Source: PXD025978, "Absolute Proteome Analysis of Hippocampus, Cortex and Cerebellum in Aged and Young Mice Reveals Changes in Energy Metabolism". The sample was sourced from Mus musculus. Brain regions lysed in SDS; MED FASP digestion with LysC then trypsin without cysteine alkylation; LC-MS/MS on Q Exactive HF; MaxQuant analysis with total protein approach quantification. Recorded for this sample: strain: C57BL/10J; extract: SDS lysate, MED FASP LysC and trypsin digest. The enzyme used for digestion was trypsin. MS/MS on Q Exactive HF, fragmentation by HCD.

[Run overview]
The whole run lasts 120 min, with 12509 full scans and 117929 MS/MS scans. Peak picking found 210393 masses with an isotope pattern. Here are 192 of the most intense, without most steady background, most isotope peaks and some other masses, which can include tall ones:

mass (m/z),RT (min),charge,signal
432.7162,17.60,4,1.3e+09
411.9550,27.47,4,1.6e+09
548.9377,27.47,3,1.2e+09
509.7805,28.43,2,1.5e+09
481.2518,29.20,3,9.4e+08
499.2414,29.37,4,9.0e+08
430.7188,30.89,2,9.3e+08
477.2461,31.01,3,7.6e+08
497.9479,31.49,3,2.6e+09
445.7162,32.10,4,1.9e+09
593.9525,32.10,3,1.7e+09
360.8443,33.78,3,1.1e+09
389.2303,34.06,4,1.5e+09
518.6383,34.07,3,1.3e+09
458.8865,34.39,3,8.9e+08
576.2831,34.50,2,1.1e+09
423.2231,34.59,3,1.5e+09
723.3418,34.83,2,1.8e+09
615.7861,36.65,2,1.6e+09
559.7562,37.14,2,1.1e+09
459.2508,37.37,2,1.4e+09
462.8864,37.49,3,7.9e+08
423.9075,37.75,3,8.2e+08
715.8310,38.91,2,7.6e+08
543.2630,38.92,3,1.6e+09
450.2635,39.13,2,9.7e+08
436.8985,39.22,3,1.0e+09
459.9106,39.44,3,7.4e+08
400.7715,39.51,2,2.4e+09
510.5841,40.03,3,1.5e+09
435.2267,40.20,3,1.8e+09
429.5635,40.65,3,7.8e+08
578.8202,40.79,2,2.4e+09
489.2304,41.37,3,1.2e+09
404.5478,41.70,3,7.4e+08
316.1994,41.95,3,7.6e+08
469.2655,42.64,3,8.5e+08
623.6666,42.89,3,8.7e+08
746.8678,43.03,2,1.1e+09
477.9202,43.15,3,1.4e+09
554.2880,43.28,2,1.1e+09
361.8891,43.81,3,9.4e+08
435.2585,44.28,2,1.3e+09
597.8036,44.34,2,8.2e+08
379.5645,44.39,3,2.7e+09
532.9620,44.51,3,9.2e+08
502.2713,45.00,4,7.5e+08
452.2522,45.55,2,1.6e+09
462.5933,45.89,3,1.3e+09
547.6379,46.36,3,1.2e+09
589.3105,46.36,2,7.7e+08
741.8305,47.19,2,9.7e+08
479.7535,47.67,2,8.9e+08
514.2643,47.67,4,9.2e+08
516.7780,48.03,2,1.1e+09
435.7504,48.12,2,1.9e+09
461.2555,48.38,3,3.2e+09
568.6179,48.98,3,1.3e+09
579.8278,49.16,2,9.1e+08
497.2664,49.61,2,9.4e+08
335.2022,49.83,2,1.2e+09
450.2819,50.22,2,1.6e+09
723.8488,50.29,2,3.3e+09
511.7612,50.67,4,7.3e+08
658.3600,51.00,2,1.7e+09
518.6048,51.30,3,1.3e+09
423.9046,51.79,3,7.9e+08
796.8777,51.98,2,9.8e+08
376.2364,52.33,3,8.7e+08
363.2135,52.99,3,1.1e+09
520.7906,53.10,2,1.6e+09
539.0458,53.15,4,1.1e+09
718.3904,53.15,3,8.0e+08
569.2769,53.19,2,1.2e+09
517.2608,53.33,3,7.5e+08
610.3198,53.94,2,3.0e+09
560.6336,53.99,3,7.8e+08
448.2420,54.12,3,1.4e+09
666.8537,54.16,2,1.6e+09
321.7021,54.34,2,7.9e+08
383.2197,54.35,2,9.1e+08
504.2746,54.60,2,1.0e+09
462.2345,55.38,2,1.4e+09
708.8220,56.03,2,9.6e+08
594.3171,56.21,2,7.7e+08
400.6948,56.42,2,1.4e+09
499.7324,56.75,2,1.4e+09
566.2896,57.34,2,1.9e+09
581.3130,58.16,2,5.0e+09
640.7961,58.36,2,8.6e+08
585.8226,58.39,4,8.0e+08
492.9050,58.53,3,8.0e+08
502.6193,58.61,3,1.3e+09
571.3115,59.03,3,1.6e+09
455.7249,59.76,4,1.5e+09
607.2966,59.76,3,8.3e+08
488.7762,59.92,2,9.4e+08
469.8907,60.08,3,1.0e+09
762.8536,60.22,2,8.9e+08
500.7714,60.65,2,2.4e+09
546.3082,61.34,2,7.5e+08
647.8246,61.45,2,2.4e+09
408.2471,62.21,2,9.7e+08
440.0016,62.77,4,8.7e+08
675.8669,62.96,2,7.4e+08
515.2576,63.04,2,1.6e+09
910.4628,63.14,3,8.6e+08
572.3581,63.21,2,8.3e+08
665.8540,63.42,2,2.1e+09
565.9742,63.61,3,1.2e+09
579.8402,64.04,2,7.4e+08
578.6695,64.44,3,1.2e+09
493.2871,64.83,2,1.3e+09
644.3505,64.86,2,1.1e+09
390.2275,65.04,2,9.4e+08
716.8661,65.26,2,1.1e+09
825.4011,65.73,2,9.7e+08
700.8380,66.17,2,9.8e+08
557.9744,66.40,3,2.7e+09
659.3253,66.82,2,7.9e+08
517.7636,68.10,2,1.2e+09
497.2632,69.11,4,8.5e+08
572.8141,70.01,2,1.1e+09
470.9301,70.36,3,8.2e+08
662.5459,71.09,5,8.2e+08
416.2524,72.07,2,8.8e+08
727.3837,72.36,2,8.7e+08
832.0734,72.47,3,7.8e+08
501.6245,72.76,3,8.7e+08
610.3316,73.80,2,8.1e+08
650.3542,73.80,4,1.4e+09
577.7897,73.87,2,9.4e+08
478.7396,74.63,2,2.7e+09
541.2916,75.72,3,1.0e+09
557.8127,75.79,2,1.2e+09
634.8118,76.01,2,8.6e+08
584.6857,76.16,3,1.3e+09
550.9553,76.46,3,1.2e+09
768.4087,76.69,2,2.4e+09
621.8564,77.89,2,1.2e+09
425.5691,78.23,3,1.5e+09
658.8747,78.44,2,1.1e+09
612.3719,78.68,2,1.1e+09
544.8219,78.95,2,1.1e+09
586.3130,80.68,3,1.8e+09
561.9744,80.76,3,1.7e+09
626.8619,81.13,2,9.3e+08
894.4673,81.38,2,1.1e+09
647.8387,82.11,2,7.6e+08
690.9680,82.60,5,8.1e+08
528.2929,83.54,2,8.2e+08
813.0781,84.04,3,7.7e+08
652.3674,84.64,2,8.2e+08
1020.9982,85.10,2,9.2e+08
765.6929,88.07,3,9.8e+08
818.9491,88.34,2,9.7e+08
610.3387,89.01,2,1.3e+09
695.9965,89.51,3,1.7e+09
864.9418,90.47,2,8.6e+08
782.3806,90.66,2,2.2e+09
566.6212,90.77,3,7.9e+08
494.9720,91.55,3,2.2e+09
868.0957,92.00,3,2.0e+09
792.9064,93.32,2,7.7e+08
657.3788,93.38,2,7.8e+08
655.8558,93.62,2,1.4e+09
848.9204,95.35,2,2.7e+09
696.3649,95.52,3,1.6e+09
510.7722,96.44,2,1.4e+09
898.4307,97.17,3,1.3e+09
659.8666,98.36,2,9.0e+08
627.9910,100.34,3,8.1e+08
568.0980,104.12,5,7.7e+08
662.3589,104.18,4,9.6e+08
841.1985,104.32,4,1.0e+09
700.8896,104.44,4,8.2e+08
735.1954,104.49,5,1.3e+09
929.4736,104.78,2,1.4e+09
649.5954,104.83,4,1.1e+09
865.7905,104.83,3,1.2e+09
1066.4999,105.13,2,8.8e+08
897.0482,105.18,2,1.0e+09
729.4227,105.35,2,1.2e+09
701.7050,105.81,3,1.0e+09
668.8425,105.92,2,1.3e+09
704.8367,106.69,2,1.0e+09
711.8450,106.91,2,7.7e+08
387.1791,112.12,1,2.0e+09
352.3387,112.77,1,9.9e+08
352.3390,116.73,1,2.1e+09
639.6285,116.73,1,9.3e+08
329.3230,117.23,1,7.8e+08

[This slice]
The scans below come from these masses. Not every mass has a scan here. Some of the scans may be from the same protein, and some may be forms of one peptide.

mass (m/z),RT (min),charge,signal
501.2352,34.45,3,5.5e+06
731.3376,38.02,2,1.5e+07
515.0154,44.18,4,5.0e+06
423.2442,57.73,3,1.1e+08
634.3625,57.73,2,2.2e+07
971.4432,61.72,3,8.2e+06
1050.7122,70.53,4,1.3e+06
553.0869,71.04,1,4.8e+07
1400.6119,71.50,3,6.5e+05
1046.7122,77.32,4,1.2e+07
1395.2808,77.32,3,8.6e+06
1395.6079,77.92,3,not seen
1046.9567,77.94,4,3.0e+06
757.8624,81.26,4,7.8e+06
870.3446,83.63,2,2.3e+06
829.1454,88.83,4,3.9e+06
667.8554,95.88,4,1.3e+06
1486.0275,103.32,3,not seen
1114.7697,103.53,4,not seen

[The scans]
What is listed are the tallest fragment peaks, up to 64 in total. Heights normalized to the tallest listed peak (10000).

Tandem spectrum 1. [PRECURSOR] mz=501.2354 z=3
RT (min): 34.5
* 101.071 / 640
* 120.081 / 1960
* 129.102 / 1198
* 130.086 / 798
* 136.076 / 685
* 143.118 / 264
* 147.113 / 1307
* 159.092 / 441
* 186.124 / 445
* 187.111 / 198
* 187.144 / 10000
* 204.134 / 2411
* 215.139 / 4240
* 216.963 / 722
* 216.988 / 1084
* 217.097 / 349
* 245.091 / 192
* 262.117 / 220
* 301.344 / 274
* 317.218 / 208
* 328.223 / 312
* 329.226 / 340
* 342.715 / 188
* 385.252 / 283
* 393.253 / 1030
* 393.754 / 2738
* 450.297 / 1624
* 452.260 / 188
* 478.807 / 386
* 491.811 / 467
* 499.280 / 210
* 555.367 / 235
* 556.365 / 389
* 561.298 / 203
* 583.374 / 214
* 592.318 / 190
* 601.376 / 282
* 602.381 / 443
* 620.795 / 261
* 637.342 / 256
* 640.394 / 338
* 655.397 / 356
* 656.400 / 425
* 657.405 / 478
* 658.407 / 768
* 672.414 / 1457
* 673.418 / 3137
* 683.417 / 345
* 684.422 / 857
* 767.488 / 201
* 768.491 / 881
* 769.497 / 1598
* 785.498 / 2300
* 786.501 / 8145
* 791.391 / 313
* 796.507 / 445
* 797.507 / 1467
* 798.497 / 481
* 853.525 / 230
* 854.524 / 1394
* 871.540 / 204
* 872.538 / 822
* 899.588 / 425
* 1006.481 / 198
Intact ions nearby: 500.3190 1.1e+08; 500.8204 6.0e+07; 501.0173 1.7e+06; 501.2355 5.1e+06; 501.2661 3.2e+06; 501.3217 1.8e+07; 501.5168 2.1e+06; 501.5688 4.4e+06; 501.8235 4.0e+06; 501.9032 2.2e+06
Peak assignments: y1 +K = 147.113, y4 +EER = 561.298, y6 +TE = 791.391, y8 +SQ = 1006.481, y10^2 +FS = 620.795, b2 +FN = 262.117, y1-18 = 129.102, y1-17 = 130.086, b2-17 = 245.091, imm Q = 101.071, imm F = 120.081
ID: FNFSSQTEEERK [90%]
From: Na(+)/citrate cotransporter (Slc13a5, Q67BT3)
Apparently also in the isolation window: TLLARQIGK, charge 2, m/z 500.32; its peaks: y2 = 204.134, b2 = 215.139, y3 = 317.218, b3 = 328.223, y5 = 601.376, y6 = 672.414, b6 = 683.417, y7 = 785.498, b7 = 796.507, b8 = 853.525

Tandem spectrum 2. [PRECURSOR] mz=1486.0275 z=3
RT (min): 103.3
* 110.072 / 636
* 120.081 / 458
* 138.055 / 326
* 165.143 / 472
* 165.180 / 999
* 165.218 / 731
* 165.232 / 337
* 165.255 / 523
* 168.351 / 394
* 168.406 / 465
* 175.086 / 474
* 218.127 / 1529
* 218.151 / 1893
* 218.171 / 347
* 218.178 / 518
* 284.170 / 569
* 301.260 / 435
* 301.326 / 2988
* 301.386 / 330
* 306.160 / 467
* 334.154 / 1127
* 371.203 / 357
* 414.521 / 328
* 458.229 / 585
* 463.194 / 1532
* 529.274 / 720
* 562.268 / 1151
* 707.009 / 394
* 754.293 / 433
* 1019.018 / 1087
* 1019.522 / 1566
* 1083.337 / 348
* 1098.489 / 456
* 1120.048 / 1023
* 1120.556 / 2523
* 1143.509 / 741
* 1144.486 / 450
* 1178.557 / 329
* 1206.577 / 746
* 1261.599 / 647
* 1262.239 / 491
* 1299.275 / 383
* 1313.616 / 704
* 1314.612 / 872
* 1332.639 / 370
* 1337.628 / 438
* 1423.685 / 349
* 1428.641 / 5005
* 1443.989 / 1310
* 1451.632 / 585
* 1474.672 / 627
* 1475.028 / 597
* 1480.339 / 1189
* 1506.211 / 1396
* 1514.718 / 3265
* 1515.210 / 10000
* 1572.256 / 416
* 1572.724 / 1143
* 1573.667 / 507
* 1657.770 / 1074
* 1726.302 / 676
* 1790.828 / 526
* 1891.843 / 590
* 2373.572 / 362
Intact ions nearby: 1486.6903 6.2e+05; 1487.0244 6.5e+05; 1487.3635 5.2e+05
Peak assignments: y2 +HK = 284.170, y3 +S = 371.203, y4 +S = 458.229, y5 +A = 529.274, y9 = 1098.489, y17^2 = 1019.018, y19^2 +SD = 1120.048, y27^2 = 1514.718, y28^2 +D = 1572.256, b2 +FW = 334.154, b3 +E = 463.194, b4 +V = 562.268, b9 = 1143.509, b11 +GI = 1313.616, b12 +D = 1428.641, y27-17^2 = 1506.211, b21-17^2 = 1144.486, a2 = 306.160, precursor-17^3 = 1480.339, imm H = 110.072, imm F = 120.081, y17^2 13C = 1019.522, y19^2 13C = 1120.556, b11 13C = 1314.612, y27^2 13C = 1515.210
ID: FWEVISDEHGIDPSGNYVGDSDLQLERISVYYNEASSHK [90%]
From: Tubulin beta-3 chain (Tubb3, Q9ERD7)

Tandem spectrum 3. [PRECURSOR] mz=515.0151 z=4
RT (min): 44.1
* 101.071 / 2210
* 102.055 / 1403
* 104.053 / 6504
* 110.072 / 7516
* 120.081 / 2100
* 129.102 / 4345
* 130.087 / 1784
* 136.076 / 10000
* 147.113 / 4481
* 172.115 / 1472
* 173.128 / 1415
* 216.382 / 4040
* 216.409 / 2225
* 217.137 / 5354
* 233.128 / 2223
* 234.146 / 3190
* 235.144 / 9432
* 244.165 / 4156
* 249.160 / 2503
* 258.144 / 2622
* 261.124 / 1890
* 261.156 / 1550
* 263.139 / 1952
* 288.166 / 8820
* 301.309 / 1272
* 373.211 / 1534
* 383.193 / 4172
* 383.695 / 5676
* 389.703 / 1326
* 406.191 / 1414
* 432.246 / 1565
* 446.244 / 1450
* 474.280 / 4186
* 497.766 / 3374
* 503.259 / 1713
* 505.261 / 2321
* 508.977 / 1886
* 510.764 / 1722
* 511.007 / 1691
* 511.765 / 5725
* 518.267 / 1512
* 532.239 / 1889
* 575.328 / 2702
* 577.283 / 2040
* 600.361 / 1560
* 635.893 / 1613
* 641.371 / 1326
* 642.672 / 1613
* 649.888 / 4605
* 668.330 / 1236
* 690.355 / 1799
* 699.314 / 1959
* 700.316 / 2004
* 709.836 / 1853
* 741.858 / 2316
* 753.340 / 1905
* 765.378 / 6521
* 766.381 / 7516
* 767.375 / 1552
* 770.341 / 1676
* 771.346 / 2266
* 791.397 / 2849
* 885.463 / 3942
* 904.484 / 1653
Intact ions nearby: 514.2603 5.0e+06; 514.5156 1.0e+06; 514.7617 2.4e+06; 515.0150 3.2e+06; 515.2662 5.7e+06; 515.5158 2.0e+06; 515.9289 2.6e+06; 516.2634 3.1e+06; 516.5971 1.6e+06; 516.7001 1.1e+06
Peak assignments: y1 +K = 147.113, y4 +GNR = 474.280, y5 +T = 575.328, y5^2 = 288.166, y6 +D = 690.355, y7 +T = 791.397, y8 +L = 904.484, y9^2 +M = 518.267, y16^3 = 642.672, b7 = 885.463, b8^2 +H = 511.765, b9^2 +M = 577.283, b12^2 +LTD = 741.858, y1-18 = 129.102, y1-17 = 130.087, a2 = 217.137, precursor-17^4 = 510.764, imm Q = 101.071, imm E = 102.055, imm M = 104.053, imm H = 110.072
ID: MLQRELNHMLTDTGNRK [99%]
From: Protein S100-A16 (S100a16, Q9D708)

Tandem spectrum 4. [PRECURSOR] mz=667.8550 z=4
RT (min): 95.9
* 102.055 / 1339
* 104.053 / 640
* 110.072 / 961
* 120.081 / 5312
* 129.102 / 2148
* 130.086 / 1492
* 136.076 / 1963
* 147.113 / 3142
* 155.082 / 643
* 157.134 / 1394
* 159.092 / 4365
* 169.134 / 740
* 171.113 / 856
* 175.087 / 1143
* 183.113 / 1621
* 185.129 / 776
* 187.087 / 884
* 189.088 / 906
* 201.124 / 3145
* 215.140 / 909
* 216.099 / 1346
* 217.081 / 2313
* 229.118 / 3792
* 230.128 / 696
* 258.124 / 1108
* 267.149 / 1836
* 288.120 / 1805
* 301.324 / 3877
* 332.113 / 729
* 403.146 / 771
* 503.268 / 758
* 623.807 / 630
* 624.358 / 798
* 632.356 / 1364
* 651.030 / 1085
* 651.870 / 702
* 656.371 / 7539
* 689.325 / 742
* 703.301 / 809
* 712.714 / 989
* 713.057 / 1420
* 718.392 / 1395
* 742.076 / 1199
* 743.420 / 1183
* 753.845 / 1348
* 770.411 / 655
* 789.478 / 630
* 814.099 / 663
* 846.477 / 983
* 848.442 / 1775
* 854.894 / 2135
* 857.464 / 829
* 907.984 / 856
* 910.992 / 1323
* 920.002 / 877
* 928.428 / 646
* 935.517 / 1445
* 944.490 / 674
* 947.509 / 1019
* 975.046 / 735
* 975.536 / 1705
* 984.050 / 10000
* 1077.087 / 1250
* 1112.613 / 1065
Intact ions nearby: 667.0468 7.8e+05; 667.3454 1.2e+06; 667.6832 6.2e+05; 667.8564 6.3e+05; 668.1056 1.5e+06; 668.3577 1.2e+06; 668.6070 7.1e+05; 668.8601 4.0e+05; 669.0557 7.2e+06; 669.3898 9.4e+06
Peak assignments: y1 +K = 147.113, y12^2 = 743.420, y14^2 +LD = 857.464, y16^2 +GV = 935.517, y17^2 +P = 984.050, y17^3 = 656.371, y18^2 +W = 1077.087, y18^3 = 718.392, y19^2 +A = 1112.613, y19^3 = 742.076, y21^3 +SE = 814.099, b2 +LD = 229.118, y1-18 = 129.102, y1-17 = 130.086, y3-17^2 = 187.087, y17-18^2 = 975.046, y17-17^2 = 975.536, a2 = 201.124, internal PG = 155.082, internal SE-28 = 189.088, internal SE = 217.081, internal AW-28 = 230.128, internal AW = 258.124, internal SEA = 288.120, internal DSEA = 403.146, imm E = 102.055, imm W = 159.092
ID: LDSEAWPGVLDSERDRLILINEK [90%]
From: Protein KIBRA (Wwc1, Q5SXA9)

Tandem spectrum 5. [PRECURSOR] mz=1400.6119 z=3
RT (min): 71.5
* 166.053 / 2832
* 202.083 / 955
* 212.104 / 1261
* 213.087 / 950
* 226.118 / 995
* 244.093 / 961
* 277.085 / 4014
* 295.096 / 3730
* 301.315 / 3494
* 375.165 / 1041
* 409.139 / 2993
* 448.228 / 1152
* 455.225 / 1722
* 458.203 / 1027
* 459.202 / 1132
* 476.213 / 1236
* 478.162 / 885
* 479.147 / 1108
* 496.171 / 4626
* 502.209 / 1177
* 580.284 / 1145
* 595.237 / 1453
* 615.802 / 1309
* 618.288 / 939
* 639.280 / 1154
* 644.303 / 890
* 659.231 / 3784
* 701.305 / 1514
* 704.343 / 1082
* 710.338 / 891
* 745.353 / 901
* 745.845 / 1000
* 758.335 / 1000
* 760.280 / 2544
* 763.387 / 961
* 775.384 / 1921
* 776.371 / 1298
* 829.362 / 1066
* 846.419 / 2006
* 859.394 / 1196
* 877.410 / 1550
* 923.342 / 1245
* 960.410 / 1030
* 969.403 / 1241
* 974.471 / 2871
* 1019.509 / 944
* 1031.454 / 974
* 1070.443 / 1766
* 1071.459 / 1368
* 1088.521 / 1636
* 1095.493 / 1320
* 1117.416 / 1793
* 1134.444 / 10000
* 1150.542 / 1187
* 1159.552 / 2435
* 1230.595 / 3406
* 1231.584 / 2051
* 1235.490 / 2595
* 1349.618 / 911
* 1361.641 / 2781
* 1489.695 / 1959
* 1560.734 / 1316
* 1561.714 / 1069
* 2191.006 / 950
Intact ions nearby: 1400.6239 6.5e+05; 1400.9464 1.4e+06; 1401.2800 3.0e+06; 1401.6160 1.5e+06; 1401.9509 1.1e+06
Peak assignments: y1 +M(+15.99) = 166.053, y2 +E = 295.096, y3 +N = 409.139, y4 +S = 496.171, y5 +Y = 659.231, y6 +T = 760.280, y7 +Y = 923.342, y9 +PN = 1134.444, y10 +T = 1235.490, b2 +NP = 212.104, b4 +HV = 448.228, b6 +QQ = 704.343, b7 +A = 775.384, b8 +A = 846.419, b9 +Q = 974.471, b10 +N = 1088.521, b11 +A = 1159.552, b11^2 = 580.284, b12 +A = 1230.595, b12^2 = 615.802, b13 +M = 1361.641, b15 +GA = 1489.695, b15^2 = 745.353, b16 +A = 1560.734, b22^2 = 1095.493, y2-18 = 277.085, y4-18 = 478.162, y4-17 = 479.147, y5-64 = 595.237, y9-64 = 1070.443, y9-17 = 1117.416, internal SN = 202.083, internal QP = 226.118, internal NE = 244.093, internal PNY = 375.165, internal QPQT = 455.225, internal TPNY = 476.213, internal PQTQY = 618.288, internal PNYTY = 639.280
ID: NPHVQQAAQNAAMGAAQGAMNQPQTQYSATPNYTYSNEM(+15.99) [99%]
From: Secretory carrier-associated membrane protein 5 (Scamp5, Q9JKD3)

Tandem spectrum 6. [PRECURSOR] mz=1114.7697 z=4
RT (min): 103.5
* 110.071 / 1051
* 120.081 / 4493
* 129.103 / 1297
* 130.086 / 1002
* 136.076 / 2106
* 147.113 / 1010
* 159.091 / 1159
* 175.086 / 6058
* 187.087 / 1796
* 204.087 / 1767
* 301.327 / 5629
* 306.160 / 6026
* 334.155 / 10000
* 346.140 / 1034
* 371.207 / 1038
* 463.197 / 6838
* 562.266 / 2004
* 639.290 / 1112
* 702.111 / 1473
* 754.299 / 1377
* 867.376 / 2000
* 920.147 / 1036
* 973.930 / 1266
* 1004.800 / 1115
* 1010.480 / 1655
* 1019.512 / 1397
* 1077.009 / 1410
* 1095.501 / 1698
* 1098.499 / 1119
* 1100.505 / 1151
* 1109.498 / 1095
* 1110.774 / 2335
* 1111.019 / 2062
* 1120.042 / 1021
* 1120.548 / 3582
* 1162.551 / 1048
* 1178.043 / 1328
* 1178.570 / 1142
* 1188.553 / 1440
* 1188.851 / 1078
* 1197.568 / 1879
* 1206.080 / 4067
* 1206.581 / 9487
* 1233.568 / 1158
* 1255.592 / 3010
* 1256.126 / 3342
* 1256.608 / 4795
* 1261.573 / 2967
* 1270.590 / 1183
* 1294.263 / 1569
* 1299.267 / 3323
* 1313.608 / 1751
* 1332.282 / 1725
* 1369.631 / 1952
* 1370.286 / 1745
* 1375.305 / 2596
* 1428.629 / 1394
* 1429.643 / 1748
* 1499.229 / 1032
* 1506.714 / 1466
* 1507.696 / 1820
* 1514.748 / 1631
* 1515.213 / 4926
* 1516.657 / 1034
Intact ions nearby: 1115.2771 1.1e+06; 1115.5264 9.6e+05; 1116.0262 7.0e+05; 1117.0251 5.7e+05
Same neutral mass as scan 2, at another charge and at about the same time. Shared peaks include scan 2's b3, b4, b11, b12, y3, y9, y19^2 and y27^2.
Peak assignments: y1 +K = 147.113, y3 +SH = 371.207, y9 = 1098.499, y10 +V = 1197.568, y19^2 = 1120.042, y21^2 +GD = 1206.080, y22^2 +V = 1255.592, y27^2 = 1514.748, b2 +FW = 334.155, b3 +E = 463.197, b4 +V = 562.266, b11 = 1313.608, b12 +D = 1428.629, b17^2 = 973.930, b20^2 +VGD = 1109.498, y1-18 = 129.103, y1-17 = 130.086, b13-18 = 1507.696, b20-18^2 = 1100.505, a2 = 306.160, imm H = 110.071, imm F = 120.081, imm Y = 136.076, imm W = 159.091, y21^2 13C = 1206.581, b12 13C = 1429.643
ID: FWEVISDEHGIDPSGNYVGDSDLQLERISVYYNEASSHK [90%]
From: Tubulin beta-3 chain (Tubb3, Q9ERD7)

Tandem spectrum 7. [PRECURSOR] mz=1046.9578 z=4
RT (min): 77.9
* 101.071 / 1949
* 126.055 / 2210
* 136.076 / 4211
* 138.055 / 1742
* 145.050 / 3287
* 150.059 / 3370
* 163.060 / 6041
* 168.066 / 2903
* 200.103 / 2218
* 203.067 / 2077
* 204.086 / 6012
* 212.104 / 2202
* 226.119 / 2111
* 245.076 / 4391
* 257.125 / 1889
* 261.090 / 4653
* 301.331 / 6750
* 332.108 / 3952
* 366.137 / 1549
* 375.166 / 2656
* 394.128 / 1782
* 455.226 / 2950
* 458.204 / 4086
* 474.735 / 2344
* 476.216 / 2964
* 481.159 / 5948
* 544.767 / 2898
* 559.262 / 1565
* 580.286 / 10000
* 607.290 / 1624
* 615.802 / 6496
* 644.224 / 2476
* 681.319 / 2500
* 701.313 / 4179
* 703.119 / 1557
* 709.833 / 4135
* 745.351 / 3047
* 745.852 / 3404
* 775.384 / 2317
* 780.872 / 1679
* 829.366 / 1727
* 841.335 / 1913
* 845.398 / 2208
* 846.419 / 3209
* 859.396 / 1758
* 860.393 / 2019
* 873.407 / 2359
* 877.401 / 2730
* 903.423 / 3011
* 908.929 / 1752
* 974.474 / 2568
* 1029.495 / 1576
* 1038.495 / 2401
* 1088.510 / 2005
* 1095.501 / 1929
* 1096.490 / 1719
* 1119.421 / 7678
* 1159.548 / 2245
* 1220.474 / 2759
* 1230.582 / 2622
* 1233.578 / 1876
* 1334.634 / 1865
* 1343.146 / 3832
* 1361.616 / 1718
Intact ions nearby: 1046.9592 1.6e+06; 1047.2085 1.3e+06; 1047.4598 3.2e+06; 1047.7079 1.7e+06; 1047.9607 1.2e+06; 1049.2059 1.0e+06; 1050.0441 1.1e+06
Relative to scan 5, this peptide measures about 15.01 Da lighter. The peaks in common include scan 5's b10, b11, b11^2, b12, b12^2, b13, b15^2 and b22^2. Shifted by that mass: scan 5's y3 to 394.128, y4 to 481.159, y5 to 644.224, y9 to 1119.421, y10 to 1220.474.
Peak assignments: y1 +M = 150.059, y3 +N(+0.98)E = 394.128, y4 +S = 481.159, y5 +Y = 644.224, y9 = 1119.421, y10 +T = 1220.474, b2 +NP = 212.104, b7 = 775.384, b8 +A = 846.419, b9 +Q = 974.474, b10 +N = 1088.510, b10^2 = 544.767, b11 +A = 1159.548, b11^2 = 580.286, b12 +A = 1230.582, b12^2 = 615.802, b13 +M = 1361.616, b13^2 = 681.319, b14^2 +G = 709.833, b15^2 +A = 745.351, b16^2 +A = 780.872, b18^2 +QG = 873.407, b19^2 +A = 908.929, b22^2 +MNQ = 1095.501, y2-18 = 261.090, b5-17 = 559.262, b12-17^2 = 607.290, b14-17^2 = 701.313, internal QA = 200.103, internal SN(+0.98) = 203.067, internal QP = 226.119, internal N(+0.98)E = 245.076, internal QQ = 257.125, internal SN(+0.98)E = 332.108, internal PNY = 375.166, internal QPQT = 455.226, internal TPNY = 476.216, imm Q = 101.071, imm Y = 136.076, b15^2 13C = 745.852
ID: NPHVQQAAQNAAMGAAQGAMNQPQTQYSATPNYTYSN(+0.98)EM [98%]
From: Secretory carrier-associated membrane protein 5 (Scamp5, Q9JKD3)

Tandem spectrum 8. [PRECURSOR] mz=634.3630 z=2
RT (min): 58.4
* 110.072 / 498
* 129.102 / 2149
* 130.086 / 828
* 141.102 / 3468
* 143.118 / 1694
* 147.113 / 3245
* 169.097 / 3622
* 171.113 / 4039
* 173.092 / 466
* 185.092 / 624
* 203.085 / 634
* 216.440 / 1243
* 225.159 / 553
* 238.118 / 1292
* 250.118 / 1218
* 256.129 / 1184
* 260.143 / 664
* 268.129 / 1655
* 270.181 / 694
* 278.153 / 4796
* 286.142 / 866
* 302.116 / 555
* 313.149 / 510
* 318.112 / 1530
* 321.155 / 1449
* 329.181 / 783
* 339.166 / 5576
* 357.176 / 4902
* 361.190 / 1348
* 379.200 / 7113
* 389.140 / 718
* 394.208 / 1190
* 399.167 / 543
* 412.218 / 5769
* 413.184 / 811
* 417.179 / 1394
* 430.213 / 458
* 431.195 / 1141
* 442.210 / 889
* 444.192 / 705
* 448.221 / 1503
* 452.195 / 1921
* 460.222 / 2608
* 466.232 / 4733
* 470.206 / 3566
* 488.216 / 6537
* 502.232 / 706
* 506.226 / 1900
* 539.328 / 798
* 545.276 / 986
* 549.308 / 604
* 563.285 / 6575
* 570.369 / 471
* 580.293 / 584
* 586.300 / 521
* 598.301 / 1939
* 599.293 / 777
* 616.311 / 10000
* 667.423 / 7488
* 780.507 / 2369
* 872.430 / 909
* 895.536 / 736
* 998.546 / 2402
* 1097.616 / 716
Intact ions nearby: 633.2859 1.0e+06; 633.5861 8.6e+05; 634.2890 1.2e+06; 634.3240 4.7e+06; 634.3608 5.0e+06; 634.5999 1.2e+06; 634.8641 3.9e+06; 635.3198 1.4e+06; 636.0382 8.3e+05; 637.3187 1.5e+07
Peak assignments: y1 +K = 147.113, y5 = 570.369, y6 +P = 667.423, y7 +I = 780.507, y8 +D = 895.536, y9 +C = 998.546, y10 +V = 1097.616, y10^2 = 549.308, b2 +VA = 171.113, b3 +V = 270.181, b5 +CD = 488.216, y1-18 = 129.102, y1-17 = 130.086, b5-18 = 470.206, a2 = 143.118, a5 = 460.222, internal VCD = 318.112, internal VCDI = 431.195
ID: VAVCDIPPRGLK [99%]
From: Tubulin beta-3 chain (Tubb3, Q9ERD7) (or a close relative)

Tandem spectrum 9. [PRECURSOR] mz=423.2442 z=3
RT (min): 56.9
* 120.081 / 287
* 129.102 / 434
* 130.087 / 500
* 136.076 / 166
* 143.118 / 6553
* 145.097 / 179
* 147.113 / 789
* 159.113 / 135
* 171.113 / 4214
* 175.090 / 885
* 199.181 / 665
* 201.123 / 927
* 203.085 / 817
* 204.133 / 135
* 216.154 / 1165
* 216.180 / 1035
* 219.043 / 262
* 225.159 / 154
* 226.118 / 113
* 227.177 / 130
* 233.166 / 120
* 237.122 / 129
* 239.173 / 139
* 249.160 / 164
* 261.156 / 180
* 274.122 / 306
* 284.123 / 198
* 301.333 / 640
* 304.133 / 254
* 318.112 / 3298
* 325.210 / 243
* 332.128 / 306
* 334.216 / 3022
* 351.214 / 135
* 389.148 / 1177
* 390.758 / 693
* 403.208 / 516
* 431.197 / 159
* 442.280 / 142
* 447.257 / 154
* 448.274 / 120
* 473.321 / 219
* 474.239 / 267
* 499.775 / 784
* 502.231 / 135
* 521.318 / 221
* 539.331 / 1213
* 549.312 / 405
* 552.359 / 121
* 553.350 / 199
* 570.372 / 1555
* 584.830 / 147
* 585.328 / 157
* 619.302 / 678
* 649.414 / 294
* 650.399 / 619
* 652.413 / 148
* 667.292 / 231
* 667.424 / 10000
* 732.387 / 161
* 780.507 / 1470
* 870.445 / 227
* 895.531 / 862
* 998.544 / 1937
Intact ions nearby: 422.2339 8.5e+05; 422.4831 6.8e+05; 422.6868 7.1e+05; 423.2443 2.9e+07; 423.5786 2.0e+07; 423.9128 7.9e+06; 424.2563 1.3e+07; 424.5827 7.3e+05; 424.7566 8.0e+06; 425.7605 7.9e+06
Same neutral mass as scan 8, at another charge, but 2 min earlier. Shared peaks include that scan's b2, y1, y5, y6, y7, y8, y9 and y10^2.
Peak assignments: y1 +K = 147.113, y3^2 +GL = 159.113, y4 +R = 473.321, y5 +P = 570.372, y6 +P = 667.424, y6^2 = 334.216, y7 +I = 780.507, y7^2 = 390.758, y8 +D = 895.531, y8^2 = 448.274, y9 +C = 998.544, y9^2 = 499.775, y10^2 +V = 549.312, y11^2 +A = 584.830, b2 +VA = 171.113, y1-18 = 129.102, y1-17 = 130.087, y5-17 = 553.350, y6-17 = 650.399, a2 = 143.118, internal VC-28 = 175.090, internal VC = 203.085, internal CD = 219.043, internal AVC = 274.122, internal VCD = 318.112, internal CDI = 332.128, internal PPR = 351.214, internal AVCD = 389.148, internal VCDI = 431.197, internal PPRGL = 521.318, y11^2 13C = 585.328
ID: VAVCDIPPRGLK [99%]
From: Tubulin beta-3 chain (Tubb3, Q9ERD7) (or a close relative)

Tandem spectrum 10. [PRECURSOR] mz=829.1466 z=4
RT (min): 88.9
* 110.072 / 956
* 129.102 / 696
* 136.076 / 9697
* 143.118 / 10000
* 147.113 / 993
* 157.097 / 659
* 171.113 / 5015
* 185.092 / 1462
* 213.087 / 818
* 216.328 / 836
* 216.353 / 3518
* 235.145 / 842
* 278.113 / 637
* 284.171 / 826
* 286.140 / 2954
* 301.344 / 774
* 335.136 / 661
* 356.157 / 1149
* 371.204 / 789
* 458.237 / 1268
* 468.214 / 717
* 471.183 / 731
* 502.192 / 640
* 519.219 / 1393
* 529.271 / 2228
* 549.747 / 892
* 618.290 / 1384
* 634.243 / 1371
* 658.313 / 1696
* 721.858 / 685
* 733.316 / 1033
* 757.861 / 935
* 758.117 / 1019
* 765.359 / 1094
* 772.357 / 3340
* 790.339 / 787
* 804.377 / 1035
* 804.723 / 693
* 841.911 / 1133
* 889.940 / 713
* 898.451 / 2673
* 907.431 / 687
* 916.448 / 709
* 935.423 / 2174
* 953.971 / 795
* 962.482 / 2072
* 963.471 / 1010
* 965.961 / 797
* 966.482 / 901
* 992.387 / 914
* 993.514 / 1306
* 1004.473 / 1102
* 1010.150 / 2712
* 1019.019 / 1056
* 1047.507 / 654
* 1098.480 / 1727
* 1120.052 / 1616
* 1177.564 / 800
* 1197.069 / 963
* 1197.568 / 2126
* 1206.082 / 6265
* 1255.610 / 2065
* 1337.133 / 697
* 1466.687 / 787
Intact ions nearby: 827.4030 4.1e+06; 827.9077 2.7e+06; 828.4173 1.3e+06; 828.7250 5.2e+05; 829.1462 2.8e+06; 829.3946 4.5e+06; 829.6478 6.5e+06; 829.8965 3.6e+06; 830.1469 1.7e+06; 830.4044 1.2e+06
Against scan 6, this peptide measures about 1142.49 Da lighter. The peaks in common include that scan's y1, y3, y9, y10, y19^2, y21^2 and y22^2. Shifted by that mass: that scan's b11 to 171.113 (b2 here), b12 to 286.140 (b3 here).
Peak assignments: y1 +K = 147.113, y2 +H = 284.171, y3 +S = 371.204, y4 +S = 458.237, y5 +A = 529.271, y6 +E = 658.313, y7 +N = 772.357, y8 +Y = 935.423, y8^2 = 468.214, y9 +Y = 1098.480, y9^2 = 549.747, y10 +V = 1197.568, y14^2 = 841.911, y15^2 +L = 898.451, y16^2 +Q = 962.482, y17^2 +L = 1019.019, y19^2 +SD = 1120.052, y20^2 +D = 1177.564, y21^2 +G = 1206.082, y21^3 = 804.377, y22^2 +V = 1255.610, y23^2 +Y = 1337.133, y27^3 = 1010.150, y27^4 = 757.861, b2 +GI = 171.113, b3 +D = 286.140, y1-18 = 129.102, y15-17^2 = 889.940, y16-17^2 = 953.971, y21-18^2 = 1197.069, a2 = 143.118, internal VG = 157.097, internal PS = 185.092, internal DP = 213.087, internal NY = 278.113, internal GNY = 335.136, internal PSGN = 356.157, internal PSGNY = 519.219, internal PSGNYV = 618.290, imm H = 110.072, imm Y = 136.076, y27^4 13C = 758.117
ID: GIDPSGNYVGDSDLQLERISVYYNEASSHK [99%]
From: Tubulin beta-3 chain (Tubb3, Q9ERD7)

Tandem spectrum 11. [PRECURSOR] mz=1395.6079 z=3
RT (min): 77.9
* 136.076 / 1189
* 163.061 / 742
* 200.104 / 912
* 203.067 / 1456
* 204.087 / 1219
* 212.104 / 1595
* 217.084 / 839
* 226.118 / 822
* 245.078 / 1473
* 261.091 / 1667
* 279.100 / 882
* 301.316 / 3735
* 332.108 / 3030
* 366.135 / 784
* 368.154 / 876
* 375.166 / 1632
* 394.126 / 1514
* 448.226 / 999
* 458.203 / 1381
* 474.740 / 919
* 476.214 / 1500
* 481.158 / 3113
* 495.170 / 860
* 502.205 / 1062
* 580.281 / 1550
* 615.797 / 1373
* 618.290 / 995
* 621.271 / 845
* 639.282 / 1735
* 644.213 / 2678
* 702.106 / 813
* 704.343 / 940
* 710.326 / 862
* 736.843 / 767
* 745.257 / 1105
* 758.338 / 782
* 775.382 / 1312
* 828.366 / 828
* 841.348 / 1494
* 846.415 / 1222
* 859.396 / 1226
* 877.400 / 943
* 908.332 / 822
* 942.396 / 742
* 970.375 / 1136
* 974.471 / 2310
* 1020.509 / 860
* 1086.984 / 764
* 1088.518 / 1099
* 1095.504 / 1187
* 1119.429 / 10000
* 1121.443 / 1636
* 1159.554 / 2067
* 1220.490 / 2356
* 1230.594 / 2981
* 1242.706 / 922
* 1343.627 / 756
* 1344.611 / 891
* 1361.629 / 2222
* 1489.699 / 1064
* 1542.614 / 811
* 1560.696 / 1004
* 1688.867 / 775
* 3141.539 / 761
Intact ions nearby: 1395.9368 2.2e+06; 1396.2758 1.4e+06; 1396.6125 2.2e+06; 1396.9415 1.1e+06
Same neutral mass as scan 7, at another charge and at about the same time. Recurring here: scan 7's b12^2, b13, b22^2, y3, y4, y5, y9 and y10.
Peak assignments: y2 +EM = 279.100, y3 +N(+0.98) = 394.126, y4 +S = 481.158, y5 +Y = 644.213, y6 +T = 745.257, y7 +Y = 908.332, y9 +PN = 1119.429, y10 +T = 1220.490, b2 +NP = 212.104, b4 +HV = 448.226, b6 +QQ = 704.343, b7 +A = 775.382, b8 +A = 846.415, b9 +Q = 974.471, b10 +N = 1088.518, b11 +A = 1159.554, b11^2 = 580.281, b12 +A = 1230.594, b12^2 = 615.797, b13 +M = 1361.629, b15 +GA = 1489.699, b22^2 = 1095.504, y2-18 = 261.091, b13-18 = 1343.627, b13-17 = 1344.611, b15-17^2 = 736.843, b22-17^2 = 1086.984, internal QA = 200.104, internal SN(+0.98) = 203.067, internal QP = 226.118, internal N(+0.98)E = 245.078, internal SN(+0.98)E = 332.108, internal PNY = 375.166, internal TPNY = 476.214, internal YSN(+0.98)E = 495.170, internal PQTQY = 618.290, imm Y = 136.076
ID: NPHVQQAAQNAAMGAAQGAMNQPQTQYSATPNYTYSN(+0.98)EM [98%]
From: Secretory carrier-associated membrane protein 5 (Scamp5, Q9JKD3)

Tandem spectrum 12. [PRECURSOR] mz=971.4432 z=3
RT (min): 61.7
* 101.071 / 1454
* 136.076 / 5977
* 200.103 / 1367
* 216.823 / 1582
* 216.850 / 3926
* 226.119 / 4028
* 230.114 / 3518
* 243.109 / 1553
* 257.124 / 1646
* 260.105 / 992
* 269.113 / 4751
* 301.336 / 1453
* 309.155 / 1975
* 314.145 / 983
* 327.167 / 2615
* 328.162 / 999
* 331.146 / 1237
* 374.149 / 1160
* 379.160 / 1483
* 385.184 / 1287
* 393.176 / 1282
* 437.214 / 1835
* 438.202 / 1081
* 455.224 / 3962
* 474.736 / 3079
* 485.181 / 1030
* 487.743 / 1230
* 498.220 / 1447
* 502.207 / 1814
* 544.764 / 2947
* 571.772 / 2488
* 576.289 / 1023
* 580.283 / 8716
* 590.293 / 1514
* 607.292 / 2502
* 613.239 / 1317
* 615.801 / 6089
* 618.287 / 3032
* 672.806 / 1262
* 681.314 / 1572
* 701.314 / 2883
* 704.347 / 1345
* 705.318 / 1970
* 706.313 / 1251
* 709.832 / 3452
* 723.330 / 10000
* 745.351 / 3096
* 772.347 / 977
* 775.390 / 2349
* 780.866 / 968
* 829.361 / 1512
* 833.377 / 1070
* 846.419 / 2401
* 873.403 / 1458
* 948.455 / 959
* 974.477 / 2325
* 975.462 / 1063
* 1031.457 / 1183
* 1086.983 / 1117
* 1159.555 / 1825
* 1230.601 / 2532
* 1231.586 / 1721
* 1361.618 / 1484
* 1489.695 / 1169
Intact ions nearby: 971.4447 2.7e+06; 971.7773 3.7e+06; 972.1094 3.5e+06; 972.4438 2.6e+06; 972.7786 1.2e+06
Relative to scan 11, this peptide measures about 1272.49 Da lighter. The peaks in common include scan 11's b7, b8, b9, b11, b11^2, b12, b12^2 and b15.
Peak assignments: y2 +YS = 269.113, y4 +TQ = 498.220, y6 +PQ = 723.330, b5 = 576.289, b6 +Q = 704.347, b7 +A = 775.390, b8 +A = 846.419, b9 +Q = 974.477, b9^2 = 487.743, b10^2 +N = 544.764, b11 +A = 1159.555, b11^2 = 580.283, b12 +A = 1230.601, b12^2 = 615.801, b13^2 +M = 681.314, b14^2 +G = 709.832, b15 +A = 1489.695, b15^2 = 745.351, b16^2 +A = 780.866, b18^2 +QG = 873.403, y3-18 = 379.160, y6-18 = 705.318, y7-18 = 833.377, b3-18 = 331.146, b11-17^2 = 571.772, b12-17^2 = 607.292, b13-17^2 = 672.806, b14-17^2 = 701.314, b16-17^2 = 772.347, b22-17^2 = 1086.983, internal QA = 200.103, internal QP = 226.119, internal QT = 230.114, internal QN = 243.109, internal QQ = 257.124, internal AMG = 260.105, internal PQT-18 = 309.155, internal AQN = 314.145, internal PQT = 327.167, internal QQA = 328.162, internal MNQ = 374.149, internal AAQN = 385.184, internal TQY = 393.176, internal QPQT = 455.224, internal PQTQY = 618.287, imm Q = 101.071, imm Y = 136.076
ID: NPHVQQAAQNAAMGAAQGAMNQPQTQYS [99%]
From: Secretory carrier-associated membrane protein 5 (Scamp5, Q9JKD3)

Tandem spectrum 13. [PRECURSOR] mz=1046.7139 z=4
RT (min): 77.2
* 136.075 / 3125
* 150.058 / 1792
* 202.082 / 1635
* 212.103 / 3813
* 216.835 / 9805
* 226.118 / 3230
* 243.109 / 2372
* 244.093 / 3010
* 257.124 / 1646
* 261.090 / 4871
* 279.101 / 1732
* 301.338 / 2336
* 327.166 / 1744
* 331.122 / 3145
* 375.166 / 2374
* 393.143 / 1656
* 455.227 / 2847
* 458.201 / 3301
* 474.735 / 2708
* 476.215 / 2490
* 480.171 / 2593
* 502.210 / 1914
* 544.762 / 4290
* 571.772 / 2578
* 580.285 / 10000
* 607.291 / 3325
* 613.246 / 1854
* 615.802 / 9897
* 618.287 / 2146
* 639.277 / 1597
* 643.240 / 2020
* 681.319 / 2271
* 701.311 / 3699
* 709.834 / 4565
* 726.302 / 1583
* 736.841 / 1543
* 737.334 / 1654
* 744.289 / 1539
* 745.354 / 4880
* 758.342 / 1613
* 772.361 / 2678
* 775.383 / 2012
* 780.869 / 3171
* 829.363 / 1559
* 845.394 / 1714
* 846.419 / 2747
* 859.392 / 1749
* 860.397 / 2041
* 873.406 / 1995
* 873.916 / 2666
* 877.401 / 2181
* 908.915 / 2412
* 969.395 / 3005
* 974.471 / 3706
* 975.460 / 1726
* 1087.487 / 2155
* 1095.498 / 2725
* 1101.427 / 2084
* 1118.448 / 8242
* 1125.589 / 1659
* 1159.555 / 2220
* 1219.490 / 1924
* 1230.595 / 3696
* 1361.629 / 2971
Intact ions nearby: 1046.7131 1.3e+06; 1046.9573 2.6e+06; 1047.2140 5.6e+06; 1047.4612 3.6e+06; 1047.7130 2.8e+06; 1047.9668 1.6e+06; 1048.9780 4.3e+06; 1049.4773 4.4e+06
Against scan 11, this peptide measures about 0.98 Da lighter. The peaks in common include that scan's b9, b11, b11^2, b12, b12^2, b13, b22^2 and y2. Shifted by that mass: scan 11's y3 to 393.143, y4 to 480.171, y5 to 643.240, y6 to 744.289, y9 to 1118.448.
Peak assignments: y1 +M = 150.058, y2 +E = 279.101, y3 +N = 393.143, y4 +S = 480.171, y5 +Y = 643.240, y6 +T = 744.289, y9 +PNY = 1118.448, y10 +T = 1219.490, b2 +NP = 212.103, b7 = 775.383, b8 +A = 846.419, b9 +Q = 974.471, b10^2 +N = 544.762, b11 +A = 1159.555, b11^2 = 580.285, b12 +A = 1230.595, b12^2 = 615.802, b13 +M = 1361.629, b13^2 = 681.319, b14^2 +G = 709.834, b15^2 +A = 745.354, b16^2 +A = 780.869, b18^2 +QG = 873.406, b19^2 +A = 908.915, b22^2 +MNQ = 1095.498, y2-18 = 261.090, y9-17 = 1101.427, b11-17^2 = 571.772, b12-17^2 = 607.291, b14-17^2 = 701.311, b15-17^2 = 736.841, b16-17^2 = 772.361, internal SN = 202.082, internal QP = 226.118, internal QN = 243.109, internal NE = 244.093, internal QQ = 257.124, internal PQT = 327.166, internal SNE = 331.122, internal PNY = 375.166, internal QPQT = 455.227, internal TPNY = 476.215, internal PQTQY = 618.287, internal PNYTY = 639.277, imm Y = 136.075, b18^2 13C = 873.916
ID: NPHVQQAAQNAAMGAAQGAMNQPQTQYSATPNYTYSNEM [99%]
From: Secretory carrier-associated membrane protein 5 (Scamp5, Q9JKD3)

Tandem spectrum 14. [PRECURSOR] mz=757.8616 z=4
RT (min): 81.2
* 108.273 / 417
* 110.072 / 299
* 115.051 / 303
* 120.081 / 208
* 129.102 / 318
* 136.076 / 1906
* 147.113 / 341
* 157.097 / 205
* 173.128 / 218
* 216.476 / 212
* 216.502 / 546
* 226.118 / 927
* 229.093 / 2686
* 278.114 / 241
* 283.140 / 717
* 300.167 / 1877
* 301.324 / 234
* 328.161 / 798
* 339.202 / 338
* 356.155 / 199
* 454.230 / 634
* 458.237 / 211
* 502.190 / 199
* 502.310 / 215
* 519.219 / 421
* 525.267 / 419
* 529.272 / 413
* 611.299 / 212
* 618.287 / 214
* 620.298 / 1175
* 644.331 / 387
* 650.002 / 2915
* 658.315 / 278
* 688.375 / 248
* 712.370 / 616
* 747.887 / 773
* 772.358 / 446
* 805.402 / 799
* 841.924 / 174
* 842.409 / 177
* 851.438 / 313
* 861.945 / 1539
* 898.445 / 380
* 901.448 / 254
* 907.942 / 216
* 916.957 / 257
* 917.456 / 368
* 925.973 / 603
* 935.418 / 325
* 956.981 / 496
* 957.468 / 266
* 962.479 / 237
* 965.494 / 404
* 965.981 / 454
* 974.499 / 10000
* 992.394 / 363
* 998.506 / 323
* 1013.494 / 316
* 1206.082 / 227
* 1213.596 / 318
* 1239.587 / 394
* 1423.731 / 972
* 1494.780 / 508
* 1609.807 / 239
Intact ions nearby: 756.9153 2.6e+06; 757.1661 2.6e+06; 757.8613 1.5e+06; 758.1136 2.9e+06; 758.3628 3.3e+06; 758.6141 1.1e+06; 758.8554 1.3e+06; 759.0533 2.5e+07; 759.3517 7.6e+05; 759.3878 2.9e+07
Against scan 10, this peptide measures about 285.14 Da lighter. Shared peaks include that scan's y4, y5, y6, y7, y8, y15^2, y16^2 and y21^2.
Peak assignments: y1 +K = 147.113, y4 +SSH = 458.237, y5 +A = 529.272, y6 +E = 658.315, y7 +N = 772.358, y8 +Y = 935.418, y15^2 = 898.445, y16^2 +Q = 962.479, y21^2 = 1206.082, b4 = 356.155, b5 +Y = 519.219, b6 +V = 618.287, b10 = 992.394, b18^2 = 965.981, y1-18 = 129.102, b5-17 = 502.190, b18-18^2 = 956.981, b18-17^2 = 957.468, a2 = 157.097, a4 = 328.161, imm H = 110.072, imm Y = 136.076
ID: PSGNYVGDSDLQLERISVYYNEASSHK [99%]
From: Tubulin beta-3 chain (Tubb3, Q9ERD7)

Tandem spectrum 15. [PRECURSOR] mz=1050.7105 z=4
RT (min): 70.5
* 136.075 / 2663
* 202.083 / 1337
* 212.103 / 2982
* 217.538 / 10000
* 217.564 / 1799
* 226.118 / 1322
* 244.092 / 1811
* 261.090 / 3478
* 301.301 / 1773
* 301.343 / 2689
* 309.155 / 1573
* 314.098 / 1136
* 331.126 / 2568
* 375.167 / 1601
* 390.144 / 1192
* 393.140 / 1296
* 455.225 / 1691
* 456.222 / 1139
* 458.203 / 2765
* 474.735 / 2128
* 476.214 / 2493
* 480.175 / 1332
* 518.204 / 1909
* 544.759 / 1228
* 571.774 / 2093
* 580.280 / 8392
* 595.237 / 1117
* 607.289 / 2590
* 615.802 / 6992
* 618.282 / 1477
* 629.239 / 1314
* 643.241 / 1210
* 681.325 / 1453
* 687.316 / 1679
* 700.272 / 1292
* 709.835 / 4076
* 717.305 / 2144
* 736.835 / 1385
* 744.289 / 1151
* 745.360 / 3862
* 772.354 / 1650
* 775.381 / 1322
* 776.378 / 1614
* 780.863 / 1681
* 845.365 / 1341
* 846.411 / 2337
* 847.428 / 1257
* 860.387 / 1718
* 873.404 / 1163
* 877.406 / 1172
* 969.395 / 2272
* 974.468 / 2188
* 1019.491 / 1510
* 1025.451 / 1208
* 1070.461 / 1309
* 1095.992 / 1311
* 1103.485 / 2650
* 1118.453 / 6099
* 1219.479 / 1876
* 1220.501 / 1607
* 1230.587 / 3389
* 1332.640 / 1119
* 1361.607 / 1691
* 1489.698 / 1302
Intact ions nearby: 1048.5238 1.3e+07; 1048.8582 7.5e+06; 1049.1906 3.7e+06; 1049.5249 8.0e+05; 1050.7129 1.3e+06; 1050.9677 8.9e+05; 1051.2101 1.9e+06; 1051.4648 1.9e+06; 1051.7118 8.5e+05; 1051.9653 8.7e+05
The same neutral mass as scan 5, in a different charge state. A modification may sit on another residue here, which would move the fragments between the two sites. Recurring here: scan 5's b7, b8, b9, b11^2, b12, b12^2, b15 and b15^2.
Peak assignments: y3 +NEM = 393.140, y4 +S = 480.175, y5 +Y = 643.241, y6 +T = 744.289, y9 +PNY = 1118.453, y10 +T = 1219.479, b2 +NP = 212.103, b7 = 775.381, b8 +A = 846.411, b9 +Q = 974.468, b10^2 +N = 544.759, b11^2 +A = 580.280, b12 +A = 1230.587, b12^2 = 615.802, b13^2 +M = 681.325, b14^2 +G = 709.835, b15 +A = 1489.698, b15^2 = 745.360, b16^2 +A = 780.863, b18^2 +QG = 873.404, b22^2 = 1103.485, y2-18 = 261.090, b6-17 = 687.316, b11-17^2 = 571.774, b12-17^2 = 607.289, b15-17^2 = 736.835, b16-17^2 = 772.354, internal SN = 202.083, internal QP = 226.118, internal NE = 244.092, internal SNE = 331.126, internal PNY = 375.167, internal M(+15.99)NQ = 390.144, internal QPQT = 455.225, internal TPNY = 476.214, internal PQTQY = 618.282, imm Y = 136.075
ID: NPHVQQAAQNAAMGAAQGAM(+15.99)NQPQTQYSATPNYTYSNEM [99%]
From: Secretory carrier-associated membrane protein 5 (Scamp5, Q9JKD3)

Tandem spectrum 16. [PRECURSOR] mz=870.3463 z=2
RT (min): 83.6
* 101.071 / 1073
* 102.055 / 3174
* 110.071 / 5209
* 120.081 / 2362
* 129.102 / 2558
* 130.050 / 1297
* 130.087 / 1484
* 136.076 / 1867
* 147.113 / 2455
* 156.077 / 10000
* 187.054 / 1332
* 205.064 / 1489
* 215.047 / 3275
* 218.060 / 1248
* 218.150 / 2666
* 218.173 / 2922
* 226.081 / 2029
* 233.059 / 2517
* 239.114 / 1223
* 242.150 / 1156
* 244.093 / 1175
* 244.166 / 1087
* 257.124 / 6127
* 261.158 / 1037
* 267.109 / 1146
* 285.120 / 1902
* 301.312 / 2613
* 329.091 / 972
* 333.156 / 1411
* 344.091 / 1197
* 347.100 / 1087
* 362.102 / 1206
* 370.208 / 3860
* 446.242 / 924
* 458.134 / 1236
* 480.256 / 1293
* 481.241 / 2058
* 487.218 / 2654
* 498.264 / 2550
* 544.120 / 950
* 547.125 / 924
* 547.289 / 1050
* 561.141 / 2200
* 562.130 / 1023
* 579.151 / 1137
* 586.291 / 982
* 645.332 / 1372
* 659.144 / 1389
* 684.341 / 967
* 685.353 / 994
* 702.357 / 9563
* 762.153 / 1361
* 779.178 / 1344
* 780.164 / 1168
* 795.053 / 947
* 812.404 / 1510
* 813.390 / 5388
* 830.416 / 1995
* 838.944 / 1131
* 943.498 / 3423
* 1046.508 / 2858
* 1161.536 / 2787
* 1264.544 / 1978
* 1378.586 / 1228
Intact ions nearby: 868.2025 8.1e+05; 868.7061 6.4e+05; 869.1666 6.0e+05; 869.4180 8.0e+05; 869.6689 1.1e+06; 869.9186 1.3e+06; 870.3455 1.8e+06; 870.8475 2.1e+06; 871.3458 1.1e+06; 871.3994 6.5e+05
Peak assignments: y1 +H = 156.077, y2 +T = 257.124, y3 +L = 370.208, y4 +Q = 498.264, y5 +F = 645.332, y6 +G = 702.357, y7 +Q = 830.416, y8 +L = 943.498, y9 +C = 1046.508, y10 +D = 1161.536, y11 +C = 1264.544, y12 +N = 1378.586, b2 +EC = 233.059, b3 +E = 362.102, b5 +NC = 579.151, y2-18 = 239.114, y4-18 = 480.256, y4-17 = 481.241, y6-18 = 684.341, y7-18 = 812.404, y7-17 = 813.390, b2-18 = 215.047, b3-18 = 344.091, b4-18 = 458.134, b5-18 = 561.141, b5-17 = 562.130, b7-18 = 779.178, b7-17 = 780.164, a1 = 102.055, a2 = 205.064, internal NC = 218.060, internal EN-18 = 226.081, internal LQ = 242.150, internal EN = 244.093, internal CEN-18 = 329.091, internal QGF = 333.156, internal CEN = 347.100, internal LQGF = 446.242, imm Q = 101.071, imm H = 110.071, imm F = 120.081
ID: ECENCDCLQGFQLTH [99%]
From: Tubulin beta-3 chain (Tubb3, Q9ERD7)

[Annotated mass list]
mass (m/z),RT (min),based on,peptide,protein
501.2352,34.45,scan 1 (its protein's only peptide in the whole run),FNFSSQTEEERK,Slc13a5 (rests on one peptide)
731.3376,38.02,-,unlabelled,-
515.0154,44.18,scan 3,MLQRELNHMLTDTGNRK,S100a16
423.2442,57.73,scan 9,VAVCDIPPRGLK,Tubb3 (or a close relative)
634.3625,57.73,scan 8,VAVCDIPPRGLK,Tubb3 (or a close relative)
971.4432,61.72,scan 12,NPHVQQAAQNAAMGAAQGAMNQPQTQYS,Scamp5
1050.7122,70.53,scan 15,NPHVQQAAQNAAMGAAQGAM(+15.99)NQPQTQYSATPNYTYSNEM,Scamp5
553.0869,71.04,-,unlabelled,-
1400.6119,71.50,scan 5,NPHVQQAAQNAAMGAAQGAMNQPQTQYSATPNYTYSNEM(+15.99),Scamp5
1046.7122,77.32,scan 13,NPHVQQAAQNAAMGAAQGAMNQPQTQYSATPNYTYSNEM,Scamp5
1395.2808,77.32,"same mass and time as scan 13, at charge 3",NPHVQQAAQNAAMGAAQGAMNQPQTQYSATPNYTYSNEM,Scamp5
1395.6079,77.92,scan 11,NPHVQQAAQNAAMGAAQGAMNQPQTQYSATPNYTYSN(+0.98)EM,Scamp5
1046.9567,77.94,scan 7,NPHVQQAAQNAAMGAAQGAMNQPQTQYSATPNYTYSN(+0.98)EM,Scamp5
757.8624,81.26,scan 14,PSGNYVGDSDLQLERISVYYNEASSHK,Tubb3
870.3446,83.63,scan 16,ECENCDCLQGFQLTH,Tubb3
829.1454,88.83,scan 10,GIDPSGNYVGDSDLQLERISVYYNEASSHK,Tubb3
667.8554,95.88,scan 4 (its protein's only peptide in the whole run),LDSEAWPGVLDSERDRLILINEK,Wwc1 (rests on one peptide)
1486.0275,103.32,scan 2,FWEVISDEHGIDPSGNYVGDSDLQLERISVYYNEASSHK,Tubb3
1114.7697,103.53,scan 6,FWEVISDEHGIDPSGNYVGDSDLQLERISVYYNEASSHK,Tubb3

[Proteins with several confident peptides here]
- Scans 2, 6, 8, 9, 10, 14 and 16: 5 peptides of Tubulin beta-3 chain (Tubb3, Q9ERD7). These scans cover residues 20-58, 123-137 and 351-362 of its 450 residues. 1 of the peptides could also come from a close relative.
- Scans 5, 7, 11, 12, 13 and 15: 2 peptides of Secretory carrier-associated membrane protein 5 (Scamp5, Q9JKD3). These scans cover residues 197-235 of its 235 residues.